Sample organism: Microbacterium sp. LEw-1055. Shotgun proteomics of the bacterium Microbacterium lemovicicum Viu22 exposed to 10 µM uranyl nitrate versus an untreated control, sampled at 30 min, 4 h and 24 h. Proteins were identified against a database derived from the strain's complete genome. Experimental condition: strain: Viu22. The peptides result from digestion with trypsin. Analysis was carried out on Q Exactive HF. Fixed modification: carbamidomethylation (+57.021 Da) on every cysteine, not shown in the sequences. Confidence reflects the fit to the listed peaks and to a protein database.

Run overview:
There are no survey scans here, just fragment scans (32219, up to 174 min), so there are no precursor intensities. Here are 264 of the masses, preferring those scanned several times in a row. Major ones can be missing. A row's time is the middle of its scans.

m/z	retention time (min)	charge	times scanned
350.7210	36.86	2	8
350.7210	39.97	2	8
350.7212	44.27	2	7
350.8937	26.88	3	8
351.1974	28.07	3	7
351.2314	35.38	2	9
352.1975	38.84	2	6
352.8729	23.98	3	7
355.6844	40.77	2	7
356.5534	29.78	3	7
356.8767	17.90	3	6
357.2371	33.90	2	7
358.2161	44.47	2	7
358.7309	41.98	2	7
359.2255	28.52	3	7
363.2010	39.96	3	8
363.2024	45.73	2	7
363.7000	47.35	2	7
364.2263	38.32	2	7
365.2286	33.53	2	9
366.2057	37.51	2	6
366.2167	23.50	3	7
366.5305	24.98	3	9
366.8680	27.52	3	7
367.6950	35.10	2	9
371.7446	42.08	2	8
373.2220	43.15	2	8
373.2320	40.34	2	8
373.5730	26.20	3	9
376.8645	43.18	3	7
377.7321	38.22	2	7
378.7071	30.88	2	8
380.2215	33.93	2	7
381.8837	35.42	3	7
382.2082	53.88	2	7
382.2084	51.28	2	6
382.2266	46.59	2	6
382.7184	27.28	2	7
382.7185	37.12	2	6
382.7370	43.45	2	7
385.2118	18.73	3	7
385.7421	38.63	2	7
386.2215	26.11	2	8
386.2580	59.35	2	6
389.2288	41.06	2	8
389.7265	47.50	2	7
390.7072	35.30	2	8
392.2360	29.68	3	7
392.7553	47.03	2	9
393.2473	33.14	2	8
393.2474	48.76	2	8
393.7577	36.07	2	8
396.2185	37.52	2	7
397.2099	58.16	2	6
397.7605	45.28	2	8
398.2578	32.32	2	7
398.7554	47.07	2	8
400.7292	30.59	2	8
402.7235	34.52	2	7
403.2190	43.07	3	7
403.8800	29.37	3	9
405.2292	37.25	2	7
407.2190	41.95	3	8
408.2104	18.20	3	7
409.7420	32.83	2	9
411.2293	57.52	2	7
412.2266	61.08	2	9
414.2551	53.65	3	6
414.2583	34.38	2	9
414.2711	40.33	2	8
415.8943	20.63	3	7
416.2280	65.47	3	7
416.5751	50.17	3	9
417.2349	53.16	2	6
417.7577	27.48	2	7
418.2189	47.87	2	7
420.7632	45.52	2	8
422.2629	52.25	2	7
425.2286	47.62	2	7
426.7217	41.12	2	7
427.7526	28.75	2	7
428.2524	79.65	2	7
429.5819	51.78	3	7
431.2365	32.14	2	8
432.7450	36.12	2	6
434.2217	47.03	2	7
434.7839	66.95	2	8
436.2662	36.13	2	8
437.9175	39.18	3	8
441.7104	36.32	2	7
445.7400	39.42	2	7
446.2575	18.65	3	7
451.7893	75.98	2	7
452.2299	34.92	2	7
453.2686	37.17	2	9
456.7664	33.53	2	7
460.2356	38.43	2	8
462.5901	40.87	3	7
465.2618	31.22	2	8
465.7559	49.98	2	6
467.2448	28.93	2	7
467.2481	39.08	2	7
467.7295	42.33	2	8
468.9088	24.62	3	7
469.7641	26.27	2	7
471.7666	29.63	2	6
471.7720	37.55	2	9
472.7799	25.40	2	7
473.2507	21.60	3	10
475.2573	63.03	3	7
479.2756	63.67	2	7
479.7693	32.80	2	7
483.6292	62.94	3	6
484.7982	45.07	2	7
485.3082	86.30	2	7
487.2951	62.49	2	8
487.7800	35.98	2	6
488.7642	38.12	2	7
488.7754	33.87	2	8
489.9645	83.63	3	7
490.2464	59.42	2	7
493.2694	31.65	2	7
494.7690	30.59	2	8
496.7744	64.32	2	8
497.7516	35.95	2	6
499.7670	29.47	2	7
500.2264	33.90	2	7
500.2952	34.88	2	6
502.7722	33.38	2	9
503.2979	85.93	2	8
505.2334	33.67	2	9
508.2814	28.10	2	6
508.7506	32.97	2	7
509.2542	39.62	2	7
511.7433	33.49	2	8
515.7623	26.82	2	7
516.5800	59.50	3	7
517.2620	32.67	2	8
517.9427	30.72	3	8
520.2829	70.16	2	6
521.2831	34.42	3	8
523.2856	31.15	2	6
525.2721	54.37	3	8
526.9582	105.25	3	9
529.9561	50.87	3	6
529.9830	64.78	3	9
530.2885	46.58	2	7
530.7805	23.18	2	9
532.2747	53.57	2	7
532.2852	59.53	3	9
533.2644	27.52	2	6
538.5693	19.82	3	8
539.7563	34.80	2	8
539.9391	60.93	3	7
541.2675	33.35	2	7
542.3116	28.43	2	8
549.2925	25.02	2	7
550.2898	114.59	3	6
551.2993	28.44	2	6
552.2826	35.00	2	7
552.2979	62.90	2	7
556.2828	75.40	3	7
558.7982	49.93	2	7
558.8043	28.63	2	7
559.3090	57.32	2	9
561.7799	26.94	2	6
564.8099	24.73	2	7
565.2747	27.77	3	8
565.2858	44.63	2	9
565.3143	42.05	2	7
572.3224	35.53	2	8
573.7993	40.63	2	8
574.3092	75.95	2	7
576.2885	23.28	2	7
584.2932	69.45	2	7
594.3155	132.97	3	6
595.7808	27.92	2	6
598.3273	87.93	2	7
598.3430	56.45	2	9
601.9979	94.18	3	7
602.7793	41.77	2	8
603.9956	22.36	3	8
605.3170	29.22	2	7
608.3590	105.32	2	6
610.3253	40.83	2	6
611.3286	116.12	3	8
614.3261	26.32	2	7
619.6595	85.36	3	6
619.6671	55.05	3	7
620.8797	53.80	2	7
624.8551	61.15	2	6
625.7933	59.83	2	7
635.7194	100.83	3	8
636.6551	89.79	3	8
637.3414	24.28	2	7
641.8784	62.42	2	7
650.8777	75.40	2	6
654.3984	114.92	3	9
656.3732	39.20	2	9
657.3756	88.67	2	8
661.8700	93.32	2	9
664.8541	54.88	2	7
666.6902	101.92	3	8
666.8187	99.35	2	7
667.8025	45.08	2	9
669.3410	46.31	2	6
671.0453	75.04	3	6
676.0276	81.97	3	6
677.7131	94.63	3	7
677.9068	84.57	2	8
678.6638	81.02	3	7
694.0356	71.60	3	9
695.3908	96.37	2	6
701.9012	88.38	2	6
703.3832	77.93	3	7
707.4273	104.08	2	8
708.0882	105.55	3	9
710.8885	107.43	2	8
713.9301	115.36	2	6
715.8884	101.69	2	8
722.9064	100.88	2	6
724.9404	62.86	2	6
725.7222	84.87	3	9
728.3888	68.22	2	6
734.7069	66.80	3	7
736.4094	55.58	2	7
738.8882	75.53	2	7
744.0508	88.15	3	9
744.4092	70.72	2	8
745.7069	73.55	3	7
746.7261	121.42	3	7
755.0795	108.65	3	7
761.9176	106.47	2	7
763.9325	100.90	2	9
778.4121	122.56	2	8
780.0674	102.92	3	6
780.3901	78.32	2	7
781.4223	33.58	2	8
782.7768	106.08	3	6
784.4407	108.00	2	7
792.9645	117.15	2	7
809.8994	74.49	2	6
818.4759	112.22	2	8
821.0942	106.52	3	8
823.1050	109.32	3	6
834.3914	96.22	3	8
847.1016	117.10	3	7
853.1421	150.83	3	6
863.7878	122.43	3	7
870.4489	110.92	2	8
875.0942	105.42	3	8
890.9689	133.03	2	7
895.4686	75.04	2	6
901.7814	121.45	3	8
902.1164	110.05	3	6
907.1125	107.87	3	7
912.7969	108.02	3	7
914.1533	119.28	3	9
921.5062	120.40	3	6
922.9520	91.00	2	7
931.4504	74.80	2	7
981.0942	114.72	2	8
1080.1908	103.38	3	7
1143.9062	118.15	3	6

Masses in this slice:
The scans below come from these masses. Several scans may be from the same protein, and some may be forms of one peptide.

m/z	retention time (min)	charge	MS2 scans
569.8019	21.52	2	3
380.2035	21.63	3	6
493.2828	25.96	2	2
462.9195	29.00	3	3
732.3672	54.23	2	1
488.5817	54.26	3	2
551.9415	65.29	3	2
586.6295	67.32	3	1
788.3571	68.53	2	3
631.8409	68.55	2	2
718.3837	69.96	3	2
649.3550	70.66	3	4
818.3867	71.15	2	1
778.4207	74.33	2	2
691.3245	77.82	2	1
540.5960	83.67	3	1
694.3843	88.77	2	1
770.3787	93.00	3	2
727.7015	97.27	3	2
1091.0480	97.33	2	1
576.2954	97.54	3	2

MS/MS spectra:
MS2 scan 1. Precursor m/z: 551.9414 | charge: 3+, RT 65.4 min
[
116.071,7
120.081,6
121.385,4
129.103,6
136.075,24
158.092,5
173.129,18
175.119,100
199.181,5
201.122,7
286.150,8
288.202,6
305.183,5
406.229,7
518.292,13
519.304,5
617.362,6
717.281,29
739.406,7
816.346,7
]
Candidate: DTNRDDVVGYITGTK (probable, 90%)
Explained peaks:
[
116.071,7 [y2-NH3^2]
120.081,6 [unknown]
121.385,4 [unknown]
129.103,6 [y1-H2O]
136.075,24 [Imm-Y]
158.092,5 [unknown]
173.129,18 [unknown]
175.119,100 [unknown]
199.181,5 [unknown]
201.122,7 [unknown]
286.150,8 [unknown]
288.202,6 [unknown]
305.183,5 [y3]
406.229,7 [y4]
518.292,13 [unknown]
519.304,5 [unknown]
617.362,6 [unknown]
717.281,29 [b6]
739.406,7 [y7]
816.346,7 [b7]
]

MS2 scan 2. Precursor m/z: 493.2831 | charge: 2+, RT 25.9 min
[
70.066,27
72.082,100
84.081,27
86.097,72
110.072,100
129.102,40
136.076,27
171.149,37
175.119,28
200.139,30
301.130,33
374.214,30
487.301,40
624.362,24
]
Candidate: VVYHLAAGR (secure, 99%)
Explained peaks:
[
70.066,27 [unknown]
72.082,100 [Imm-V]
84.081,27 [unknown]
86.097,72 [Imm-L/I]
110.072,100 [Imm-H]
129.102,40 [unknown]
136.076,27 [Imm-Y]
171.149,37 [a2]
175.119,28 [y1]
200.139,30 [unknown]
301.130,33 [internal YH]
374.214,30 [y4]
487.301,40 [y5]
624.362,24 [y6]
]

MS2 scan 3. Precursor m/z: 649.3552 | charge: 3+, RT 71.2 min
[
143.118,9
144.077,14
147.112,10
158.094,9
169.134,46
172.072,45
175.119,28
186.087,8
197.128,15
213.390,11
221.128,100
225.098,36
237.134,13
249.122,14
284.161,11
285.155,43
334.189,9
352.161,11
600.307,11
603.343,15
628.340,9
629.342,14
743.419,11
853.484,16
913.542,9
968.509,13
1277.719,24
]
Candidate: TFPVHSPVIDHIEVVTR (probable, 90%)
From: Large ribosomal subunit protein bL19 (rplS, A0A4Y4B2M0, Microbacterium maritypicum)
Explained peaks:
[
143.118,9 [unknown]
144.077,14 [unknown]
147.112,10 [unknown]
158.094,9 [y1-NH3]
169.134,46 [unknown]
172.072,45 [unknown]
175.119,28 [y1]
186.087,8 [unknown]
197.128,15 [unknown]
213.390,11 [unknown]
221.128,100 [a2]
225.098,36 [unknown]
237.134,13 [unknown]
249.122,14 [b2]
284.161,11 [internal SPV]
285.155,43 [unknown]
334.189,9 [unknown]
352.161,11 [unknown]
600.307,11 [unknown]
603.343,15 [y5]
628.340,9 [unknown]
629.342,14 [unknown]
743.419,11 [unknown]
853.484,16 [y7]
913.542,9 [unknown]
968.509,13 [y8]
1277.719,24 [y11]
]

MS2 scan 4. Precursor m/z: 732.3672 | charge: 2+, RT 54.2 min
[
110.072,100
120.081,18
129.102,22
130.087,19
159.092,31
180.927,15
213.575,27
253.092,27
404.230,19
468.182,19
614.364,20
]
Candidate: SQHDAPDVPIWAK (probable, 90%)
Explained peaks:
[
110.072,100 [Imm-H]
120.081,18 [unknown]
129.102,22 [y1-H2O]
130.087,19 [y1-NH3]
159.092,31 [Imm-W]
180.927,15 [unknown]
213.575,27 [unknown]
253.092,27 [internal HD]
404.230,19 [y3]
468.182,19 [b4]
614.364,20 [y5]
]

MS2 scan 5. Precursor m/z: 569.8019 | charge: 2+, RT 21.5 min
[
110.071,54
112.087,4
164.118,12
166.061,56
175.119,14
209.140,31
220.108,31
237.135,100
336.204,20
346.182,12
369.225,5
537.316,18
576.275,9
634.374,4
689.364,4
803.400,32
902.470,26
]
Candidate: VHVNITEGNR (secure, 99%)
From: a variant or close relative of Large ribosomal subunit protein bL19 (rplS, A0A4Y4B2M0, Microbacterium maritypicum)
Explained peaks:
[
110.071,54 [Imm-H]
112.087,4 [Imm-R-NH3]
164.118,12 [unknown]
166.061,56 [unknown]
175.119,14 [y1]
209.140,31 [a2]
220.108,31 [unknown]
237.135,100 [b2]
336.204,20 [b3]
346.182,12 [y3]
369.225,5 [unknown]
537.316,18 [unknown]
576.275,9 [y5]
634.374,4 [unknown]
689.364,4 [y6]
803.400,32 [y7]
902.470,26 [y8]
]

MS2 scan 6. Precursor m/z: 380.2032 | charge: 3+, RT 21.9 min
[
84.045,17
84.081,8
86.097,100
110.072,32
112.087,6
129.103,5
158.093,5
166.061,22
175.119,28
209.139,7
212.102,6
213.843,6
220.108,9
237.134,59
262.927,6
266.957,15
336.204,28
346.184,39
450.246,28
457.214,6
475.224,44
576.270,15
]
Same neutral mass as scan 5, in a different charge state and at about the same time. Recurring here: that scan's b2, b3, y1, y3 and y5.
Candidate: VHVNITEGNR (secure, 99%)
From: a variant or close relative of Large ribosomal subunit protein bL19 (rplS, A0A4Y4B2M0, Microbacterium maritypicum)
Explained peaks:
[
84.045,17 [Imm-E-H2O]
84.081,8 [unknown]
86.097,100 [Imm-L/I]
110.072,32 [Imm-H]
112.087,6 [Imm-R-NH3]
129.103,5 [unknown]
158.093,5 [y1-NH3]
166.061,22 [unknown]
175.119,28 [y1]
209.139,7 [a2]
212.102,6 [unknown]
213.843,6 [unknown]
220.108,9 [unknown]
237.134,59 [b2]
262.927,6 [unknown]
266.957,15 [unknown]
336.204,28 [b3]
346.184,39 [y3]
450.246,28 [b4]
457.214,6 [y4-H2O]
475.224,44 [y4]
576.270,15 [y5]
]

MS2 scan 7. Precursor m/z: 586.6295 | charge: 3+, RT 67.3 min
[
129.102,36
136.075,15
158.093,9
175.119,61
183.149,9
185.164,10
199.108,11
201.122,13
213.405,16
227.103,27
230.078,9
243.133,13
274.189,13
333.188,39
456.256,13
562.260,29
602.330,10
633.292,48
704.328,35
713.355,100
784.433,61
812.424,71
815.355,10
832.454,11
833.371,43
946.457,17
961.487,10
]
Candidate: RGLEEQVIEAANDASR (secure, 99%)
Explained peaks:
[
129.102,36 [unknown]
136.075,15 [unknown]
158.093,9 [y1-NH3]
175.119,61 [y1]
183.149,9 [unknown]
185.164,10 [unknown]
199.108,11 [unknown]
201.122,13 [unknown]
213.405,16 [unknown]
227.103,27 [unknown]
230.078,9 [internal ND]
243.133,13 [internal LE]
274.189,13 [unknown]
333.188,39 [y3]
456.256,13 [b4]
562.260,29 [y5]
602.330,10 [unknown]
633.292,48 [y6]
704.328,35 [y7]
713.355,100 [b6]
784.433,61 [a7]
812.424,71 [b7]
815.355,10 [y8-H2O]
832.454,11 [unknown]
833.371,43 [y8]
946.457,17 [y9]
961.487,10 [unknown]
]

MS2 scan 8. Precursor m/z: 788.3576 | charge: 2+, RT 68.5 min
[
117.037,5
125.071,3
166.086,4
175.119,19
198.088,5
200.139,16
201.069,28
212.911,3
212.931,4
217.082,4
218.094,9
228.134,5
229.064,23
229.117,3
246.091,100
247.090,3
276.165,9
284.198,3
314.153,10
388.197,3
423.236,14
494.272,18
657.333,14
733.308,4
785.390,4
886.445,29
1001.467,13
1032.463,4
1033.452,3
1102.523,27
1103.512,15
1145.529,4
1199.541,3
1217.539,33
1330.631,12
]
Candidate: MNIDTDTQYAFTR (secure, 99%)
From: Fructose-bisphosphate aldolase (DC432_14190, A0A2T7VZ65, Microbacterium testaceum)
Explained peaks:
[
117.037,5 [unknown]
125.071,3 [unknown]
166.086,4 [unknown]
175.119,19 [y1]
198.088,5 [unknown]
200.139,16 [internal NI-CO]
201.069,28 [unknown]
212.911,3 [unknown]
212.931,4 [unknown]
217.082,4 [internal DT]
218.094,9 [a2]
228.134,5 [internal NI]
229.064,23 [b2-NH3]
229.117,3 [internal ID]
246.091,100 [b2]
247.090,3 [unknown]
276.165,9 [y2]
284.198,3 [unknown]
314.153,10 [unknown]
388.197,3 [unknown]
423.236,14 [y3]
494.272,18 [y4]
657.333,14 [y5]
733.308,4 [unknown]
785.390,4 [y6]
886.445,29 [y7]
1001.467,13 [y8]
1032.463,4 [unknown]
1033.452,3 [unknown]
1102.523,27 [y9]
1103.512,15 [unknown]
1145.529,4 [unknown]
1199.541,3 [y10-H2O]
1217.539,33 [y10]
1330.631,12 [y11]
]

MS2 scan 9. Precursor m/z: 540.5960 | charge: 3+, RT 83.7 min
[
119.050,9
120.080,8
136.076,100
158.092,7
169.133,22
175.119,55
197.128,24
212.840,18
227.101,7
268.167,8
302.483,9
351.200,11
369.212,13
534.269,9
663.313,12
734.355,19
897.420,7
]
Candidate: PVATPEQYAEMLDR (secure, 99%)
From: Fructose-bisphosphate aldolase (DC432_14190, A0A2T7VZ65, Microbacterium testaceum)
Explained peaks:
[
119.050,9 [unknown]
120.080,8 [unknown]
136.076,100 [Imm-Y]
158.092,7 [y1-NH3]
169.133,22 [a2]
175.119,55 [y1]
197.128,24 [b2]
212.840,18 [unknown]
227.101,7 [internal PE]
268.167,8 [b3]
302.483,9 [unknown]
351.200,11 [b4-H2O]
369.212,13 [b4]
534.269,9 [y4]
663.313,12 [y5]
734.355,19 [y6]
897.420,7 [y7]
]

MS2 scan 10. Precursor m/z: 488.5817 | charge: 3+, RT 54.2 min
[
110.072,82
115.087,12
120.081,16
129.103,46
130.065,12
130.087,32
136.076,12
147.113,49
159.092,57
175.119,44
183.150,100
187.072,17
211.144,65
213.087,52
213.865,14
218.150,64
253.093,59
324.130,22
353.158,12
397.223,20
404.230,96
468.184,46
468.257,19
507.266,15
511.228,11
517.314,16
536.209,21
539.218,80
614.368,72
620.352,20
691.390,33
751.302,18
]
The same neutral mass as scan 4, at another charge and at about the same time. Recurring here: scan 4's b4, y3 and y5.
Candidate: SQHDAPDVPIWAK (secure, 99%)
Explained peaks:
[
110.072,82 [Imm-H]
115.087,12 [unknown]
120.081,16 [unknown]
129.103,46 [y1-H2O]
130.065,12 [unknown]
130.087,32 [y1-NH3]
136.076,12 [unknown]
147.113,49 [y1]
159.092,57 [Imm-W]
175.119,44 [unknown]
183.150,100 [internal PI-CO]
187.072,17 [internal DA]
211.144,65 [internal PI]
213.087,52 [internal PD]
213.865,14 [unknown]
218.150,64 [y2]
253.093,59 [internal HD]
324.130,22 [internal HDA]
353.158,12 [b3]
397.223,20 [internal PIW]
404.230,96 [y3]
468.184,46 [b4]
468.257,19 [unknown]
507.266,15 [unknown]
511.228,11 [a5]
517.314,16 [y4]
536.209,21 [unknown]
539.218,80 [b5]
614.368,72 [y5]
620.352,20 [unknown]
691.390,33 [unknown]
751.302,18 [b7]
]

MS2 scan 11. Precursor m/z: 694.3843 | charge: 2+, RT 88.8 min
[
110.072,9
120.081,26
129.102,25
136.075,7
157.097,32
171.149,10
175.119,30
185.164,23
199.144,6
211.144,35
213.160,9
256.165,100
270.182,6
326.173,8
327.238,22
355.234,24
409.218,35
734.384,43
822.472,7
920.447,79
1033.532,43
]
Candidate: VGVVIGEPLDFSR (secure, 99%)
Explained peaks:
[
110.072,9 [unknown]
120.081,26 [Imm-F]
129.102,25 [a2]
136.075,7 [unknown]
157.097,32 [b2]
171.149,10 [internal VV-CO]
175.119,30 [y1]
185.164,23 [internal VI-CO]
199.144,6 [internal VV]
211.144,35 [internal PL]
213.160,9 [internal VI]
256.165,100 [b3]
270.182,6 [internal VIG]
326.173,8 [internal PLD]
327.238,22 [a4]
355.234,24 [b4]
409.218,35 [y3]
734.384,43 [y6]
822.472,7 [unknown]
920.447,79 [y8]
1033.532,43 [y9]
]

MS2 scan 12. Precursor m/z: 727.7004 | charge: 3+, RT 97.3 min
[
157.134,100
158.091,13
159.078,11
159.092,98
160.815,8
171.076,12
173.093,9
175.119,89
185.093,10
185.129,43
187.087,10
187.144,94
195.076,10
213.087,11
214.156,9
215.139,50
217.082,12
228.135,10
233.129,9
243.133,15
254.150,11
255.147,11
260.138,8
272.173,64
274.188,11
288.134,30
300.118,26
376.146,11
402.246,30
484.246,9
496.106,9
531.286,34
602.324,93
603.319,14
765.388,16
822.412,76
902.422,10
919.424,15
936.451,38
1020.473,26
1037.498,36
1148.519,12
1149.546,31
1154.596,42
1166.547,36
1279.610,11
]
Candidate: LASETLTWLETNGYAEQVR (secure, 99%)
Explained peaks:
[
157.134,100 [a2]
158.091,13 [y1-NH3]
159.078,11 [unknown]
159.092,98 [Imm-W]
160.815,8 [unknown]
171.076,12 [unknown]
173.093,9 [unknown]
175.119,89 [y1]
185.093,10 [unknown]
185.129,43 [b2]
187.087,10 [unknown]
187.144,94 [internal TL-CO]
195.076,10 [unknown]
213.087,11 [unknown]
214.156,9 [unknown]
215.139,50 [internal TL]
217.082,12 [internal SE]
228.135,10 [internal QV]
233.129,9 [unknown]
243.133,15 [internal LE]
254.150,11 [b3-H2O]
255.147,11 [unknown]
260.138,8 [internal TW-CO]
272.173,64 [unknown]
274.188,11 [y2]
288.134,30 [internal TW]
300.118,26 [unknown]
376.146,11 [unknown]
402.246,30 [y3]
484.246,9 [b5-H2O]
496.106,9 [unknown]
531.286,34 [y4]
602.324,93 [y5]
603.319,14 [unknown]
765.388,16 [y6]
822.412,76 [y7]
902.422,10 [unknown]
919.424,15 [y8-NH3]
936.451,38 [y8]
1020.473,26 [y9-NH3]
1037.498,36 [y9]
1148.519,12 [y10-H2O]
1149.546,31 [unknown]
1154.596,42 [unknown]
1166.547,36 [y10]
1279.610,11 [y11]
]

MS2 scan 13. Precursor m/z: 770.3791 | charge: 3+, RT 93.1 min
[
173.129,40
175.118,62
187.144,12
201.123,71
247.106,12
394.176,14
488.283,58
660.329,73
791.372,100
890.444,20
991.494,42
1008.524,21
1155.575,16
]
Candidate: VTGDLQHASVFYTVMGDEALR (probable, 90%)
Explained peaks:
[
173.129,40 [a2]
175.118,62 [y1]
187.144,12 [unknown]
201.123,71 [b2]
247.106,12 [unknown]
394.176,14 [unknown]
488.283,58 [y4]
660.329,73 [y6]
791.372,100 [y7]
890.444,20 [y8]
991.494,42 [y9]
1008.524,21 [b10]
1155.575,16 [b11]
]

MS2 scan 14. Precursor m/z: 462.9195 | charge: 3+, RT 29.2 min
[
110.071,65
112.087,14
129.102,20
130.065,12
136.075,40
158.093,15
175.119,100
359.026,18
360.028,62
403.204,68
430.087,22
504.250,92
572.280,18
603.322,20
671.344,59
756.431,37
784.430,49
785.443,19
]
Candidate: SNDRVVLVTGGNR (secure, 99%)
Explained peaks:
[
110.071,65 [unknown]
112.087,14 [Imm-R-NH3]
129.102,20 [unknown]
130.065,12 [unknown]
136.075,40 [unknown]
158.093,15 [y1-NH3]
175.119,100 [y1]
359.026,18 [unknown]
360.028,62 [unknown]
403.204,68 [y4]
430.087,22 [unknown]
504.250,92 [y5]
572.280,18 [b5]
603.322,20 [y6]
671.344,59 [b6]
756.431,37 [a7]
784.430,49 [b7]
785.443,19 [unknown]
]

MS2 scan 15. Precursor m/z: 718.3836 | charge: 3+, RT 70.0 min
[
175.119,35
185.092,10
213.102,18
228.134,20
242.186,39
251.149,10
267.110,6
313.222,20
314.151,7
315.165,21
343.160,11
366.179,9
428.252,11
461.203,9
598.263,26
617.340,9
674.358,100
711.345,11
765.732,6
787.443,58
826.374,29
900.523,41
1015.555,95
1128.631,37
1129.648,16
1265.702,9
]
Candidate: LKADPSFEHIDIIGGNVATR (secure, 99%)
Explained peaks:
[
175.119,35 [y1]
185.092,10 [internal PS]
213.102,18 [unknown]
228.134,20 [internal IGG]
242.186,39 [b2]
251.149,10 [internal HI]
267.110,6 [internal EH]
313.222,20 [b3]
314.151,7 [unknown]
315.165,21 [internal KAD]
343.160,11 [unknown]
366.179,9 [internal HID]
428.252,11 [b4]
461.203,9 [internal PSFE]
598.263,26 [internal PSFEH]
617.340,9 [y6]
674.358,100 [y7]
711.345,11 [internal PSFEHI]
765.732,6 [unknown]
787.443,58 [y8]
826.374,29 [unknown]
900.523,41 [y9]
1015.555,95 [y10]
1128.631,37 [y11]
1129.648,16 [unknown]
1265.702,9 [y12]
]

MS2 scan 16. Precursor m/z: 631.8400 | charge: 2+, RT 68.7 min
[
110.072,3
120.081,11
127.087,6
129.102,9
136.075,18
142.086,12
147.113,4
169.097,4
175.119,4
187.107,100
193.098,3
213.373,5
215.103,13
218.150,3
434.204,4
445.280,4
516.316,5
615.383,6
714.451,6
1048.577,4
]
Candidate: DVGGGYVVANLAK (secure, 99%)
Explained peaks:
[
110.072,3 [unknown]
120.081,11 [unknown]
127.087,6 [unknown]
129.102,9 [y1-H2O]
136.075,18 [Imm-Y]
142.086,12 [unknown]
147.113,4 [y1]
169.097,4 [unknown]
175.119,4 [unknown]
187.107,100 [a2]
193.098,3 [unknown]
213.373,5 [unknown]
215.103,13 [b2]
218.150,3 [y2]
434.204,4 [unknown]
445.280,4 [y4]
516.316,5 [y5]
615.383,6 [y6]
714.451,6 [y7]
1048.577,4 [y11]
]

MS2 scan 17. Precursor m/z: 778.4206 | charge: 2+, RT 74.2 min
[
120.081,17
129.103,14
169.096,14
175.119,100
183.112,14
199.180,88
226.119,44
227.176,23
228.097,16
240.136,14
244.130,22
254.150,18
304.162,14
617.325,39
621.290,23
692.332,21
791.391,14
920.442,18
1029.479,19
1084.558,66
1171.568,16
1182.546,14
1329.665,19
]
Candidate: ILGTSPAAIDLAEER (probable, 90%)
Explained peaks:
[
120.081,17 [unknown]
129.103,14 [unknown]
169.096,14 [internal PA]
175.119,100 [y1]
183.112,14 [unknown]
199.180,88 [a2]
226.119,44 [unknown]
227.176,23 [b2]
228.097,16 [unknown]
240.136,14 [internal PAA]
244.130,22 [unknown]
254.150,18 [unknown]
304.162,14 [y2]
617.325,39 [y5]
621.290,23 [unknown]
692.332,21 [unknown]
791.391,14 [unknown]
920.442,18 [unknown]
1029.479,19 [unknown]
1084.558,66 [y10]
1171.568,16 [unknown]
1182.546,14 [unknown]
1329.665,19 [y13]
]
Apparently also in the isolation window: VSGMFDEVAPAYDR (2+), giving 244.130 b3, 692.332 y6, 920.442 y8, 1182.546 y10

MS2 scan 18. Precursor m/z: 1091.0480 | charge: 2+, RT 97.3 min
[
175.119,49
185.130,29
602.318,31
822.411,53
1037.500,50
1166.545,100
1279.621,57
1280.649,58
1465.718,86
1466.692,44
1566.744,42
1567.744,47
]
The same neutral mass as scan 12, in a different charge state and at about the same time. Shared peaks include scan 12's b2, y1, y5, y7, y9, y10 and y11.
Candidate: LASETLTWLETNGYAEQVR (secure, 99%)
Explained peaks:
[
175.119,49 [y1]
185.130,29 [b2]
602.318,31 [y5]
822.411,53 [y7]
1037.500,50 [y9]
1166.545,100 [y10]
1279.621,57 [y11]
1280.649,58 [unknown]
1465.718,86 [y12]
1466.692,44 [unknown]
1566.744,42 [y13]
1567.744,47 [y13 iso1]
]

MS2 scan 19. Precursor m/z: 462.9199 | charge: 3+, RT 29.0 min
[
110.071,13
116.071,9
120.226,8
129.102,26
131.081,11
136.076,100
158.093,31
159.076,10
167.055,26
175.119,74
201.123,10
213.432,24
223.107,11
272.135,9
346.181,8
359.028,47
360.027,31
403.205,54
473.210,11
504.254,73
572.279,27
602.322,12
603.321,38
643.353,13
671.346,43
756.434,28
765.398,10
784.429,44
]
Same precursor as scan 14 and at about the same time. Shared peaks include that scan's b5, b6, b7, y1, y4, y5 and y6.
Candidate: SNDRVVLVTGGNR (secure, 99%)
Explained peaks:
[
110.071,13 [unknown]
116.071,9 [unknown]
120.226,8 [unknown]
129.102,26 [unknown]
131.081,11 [internal TG-CO]
136.076,100 [unknown]
158.093,31 [y1-NH3]
159.076,10 [internal TG]
167.055,26 [unknown]
175.119,74 [y1]
201.123,10 [internal VT]
213.432,24 [unknown]
223.107,11 [unknown]
272.135,9 [y2-NH3]
346.181,8 [y3]
359.028,47 [unknown]
360.027,31 [unknown]
403.205,54 [y4]
473.210,11 [b4]
504.254,73 [y5]
572.279,27 [b5]
602.322,12 [unknown]
603.321,38 [y6]
643.353,13 [a6]
671.346,43 [b6]
756.434,28 [a7]
765.398,10 [unknown]
784.429,44 [b7]
]

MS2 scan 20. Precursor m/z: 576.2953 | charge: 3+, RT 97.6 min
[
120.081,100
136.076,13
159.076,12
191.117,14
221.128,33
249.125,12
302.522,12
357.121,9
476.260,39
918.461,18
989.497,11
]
Candidate: TGITFAFASAFHPGFR (probable, 90%)
From: Anthranilate phosphoribosyltransferase (trpD1, A0A4Y3QI21, Microbacterium testaceum)
Explained peaks:
[
120.081,100 [Imm-F]
136.076,13 [unknown]
159.076,12 [b2]
191.117,14 [unknown]
221.128,33 [internal TF-CO]
249.125,12 [internal TF]
302.522,12 [unknown]
357.121,9 [unknown]
476.260,39 [y4]
918.461,18 [y8]
989.497,11 [y9]
]

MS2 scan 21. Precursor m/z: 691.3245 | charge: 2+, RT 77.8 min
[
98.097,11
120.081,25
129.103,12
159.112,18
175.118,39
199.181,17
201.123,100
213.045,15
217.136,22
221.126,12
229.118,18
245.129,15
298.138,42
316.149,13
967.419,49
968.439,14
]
Candidate: DLSVSESTWAMR (probable, 90%)
From: Anthranilate phosphoribosyltransferase (trpD1, A0A4Y3QI21, Microbacterium testaceum)
Explained peaks:
[
98.097,11 [unknown]
120.081,25 [unknown]
129.103,12 [unknown]
159.112,18 [unknown]
175.118,39 [y1]
199.181,17 [unknown]
201.123,100 [a2]
213.045,15 [unknown]
217.136,22 [unknown]
221.126,12 [unknown]
229.118,18 [b2]
245.129,15 [unknown]
298.138,42 [b3-H2O]
316.149,13 [b3]
967.419,49 [y8]
968.439,14 [unknown]
]

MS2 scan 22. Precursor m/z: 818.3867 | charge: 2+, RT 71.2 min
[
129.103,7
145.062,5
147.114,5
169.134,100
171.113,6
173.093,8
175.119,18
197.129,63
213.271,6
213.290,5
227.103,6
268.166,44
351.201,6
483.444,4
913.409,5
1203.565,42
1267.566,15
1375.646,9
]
Against scan 9, this peptide measures about 15.99 Da heavier. The peaks in common include scan 9's b2, b3 and y1. Moved by the same mass: scan 9's y7 to 913.409.
Candidate: PVATPEQYAEM(+15.99)LDR (probable, 90%)
From: Fructose-bisphosphate aldolase (DC432_14190, A0A2T7VZ65, Microbacterium testaceum)
Explained peaks:
[
129.103,7 [unknown]
145.062,5 [unknown]
147.114,5 [unknown]
169.134,100 [a2]
171.113,6 [internal VA]
173.093,8 [internal AT]
175.119,18 [y1]
197.129,63 [b2]
213.271,6 [unknown]
213.290,5 [unknown]
227.103,6 [internal PE]
268.166,44 [b3]
351.201,6 [b4-H2O]
483.444,4 [unknown]
913.409,5 [y7]
1203.565,42 [y10-CH4SO]
1267.566,15 [y10]
1375.646,9 [y12-CH4SO]
]

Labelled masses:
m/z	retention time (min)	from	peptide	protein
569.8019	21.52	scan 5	VHVNITEGNR	a variant or close relative of rplS
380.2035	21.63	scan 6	VHVNITEGNR	a variant or close relative of rplS
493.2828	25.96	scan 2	VVYHLAAGR	-
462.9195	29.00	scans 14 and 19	SNDRVVLVTGGNR	-
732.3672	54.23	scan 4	SQHDAPDVPIWAK	-
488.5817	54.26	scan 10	SQHDAPDVPIWAK	-
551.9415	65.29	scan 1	DTNRDDVVGYITGTK	-
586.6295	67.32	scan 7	RGLEEQVIEAANDASR	-
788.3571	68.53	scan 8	MNIDTDTQYAFTR	Fructose-bisphosphate aldolase (A0A2T7VZ65)
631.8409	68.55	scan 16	DVGGGYVVANLAK	-
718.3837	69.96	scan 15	LKADPSFEHIDIIGGNVATR	-
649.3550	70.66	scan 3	TFPVHSPVIDHIEVVTR	rplS
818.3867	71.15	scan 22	PVATPEQYAEM(+15.99)LDR	Fructose-bisphosphate aldolase (A0A2T7VZ65)
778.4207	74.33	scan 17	ILGTSPAAIDLAEER	-
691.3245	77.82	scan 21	DLSVSESTWAMR	trpD1
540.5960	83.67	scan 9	PVATPEQYAEMLDR	Fructose-bisphosphate aldolase (A0A2T7VZ65)
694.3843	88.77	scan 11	VGVVIGEPLDFSR	-
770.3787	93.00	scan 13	VTGDLQHASVFYTVMGDEALR	-
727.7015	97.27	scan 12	LASETLTWLETNGYAEQVR	-
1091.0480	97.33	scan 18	LASETLTWLETNGYAEQVR	-
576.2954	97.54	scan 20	TGITFAFASAFHPGFR	trpD1

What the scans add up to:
- Scans 3, 5 and 6: 2 peptides of Large ribosomal subunit protein bL19 (rplS, A0A4Y4B2M0, Microbacterium maritypicum) or of its close relatives.
- Scans 8, 9 and 22: 2 peptides of Fructose-bisphosphate aldolase (DC432_14190, A0A2T7VZ65, Microbacterium testaceum). These scans cover residues 2-15 and 272-284 of its 342 residues.
- Scans 20 and 21: 2 peptides of Anthranilate phosphoribosyltransferase (trpD1, A0A4Y3QI21, Microbacterium testaceum). These scans cover residues 19-30 and 149-164 of its 353 residues.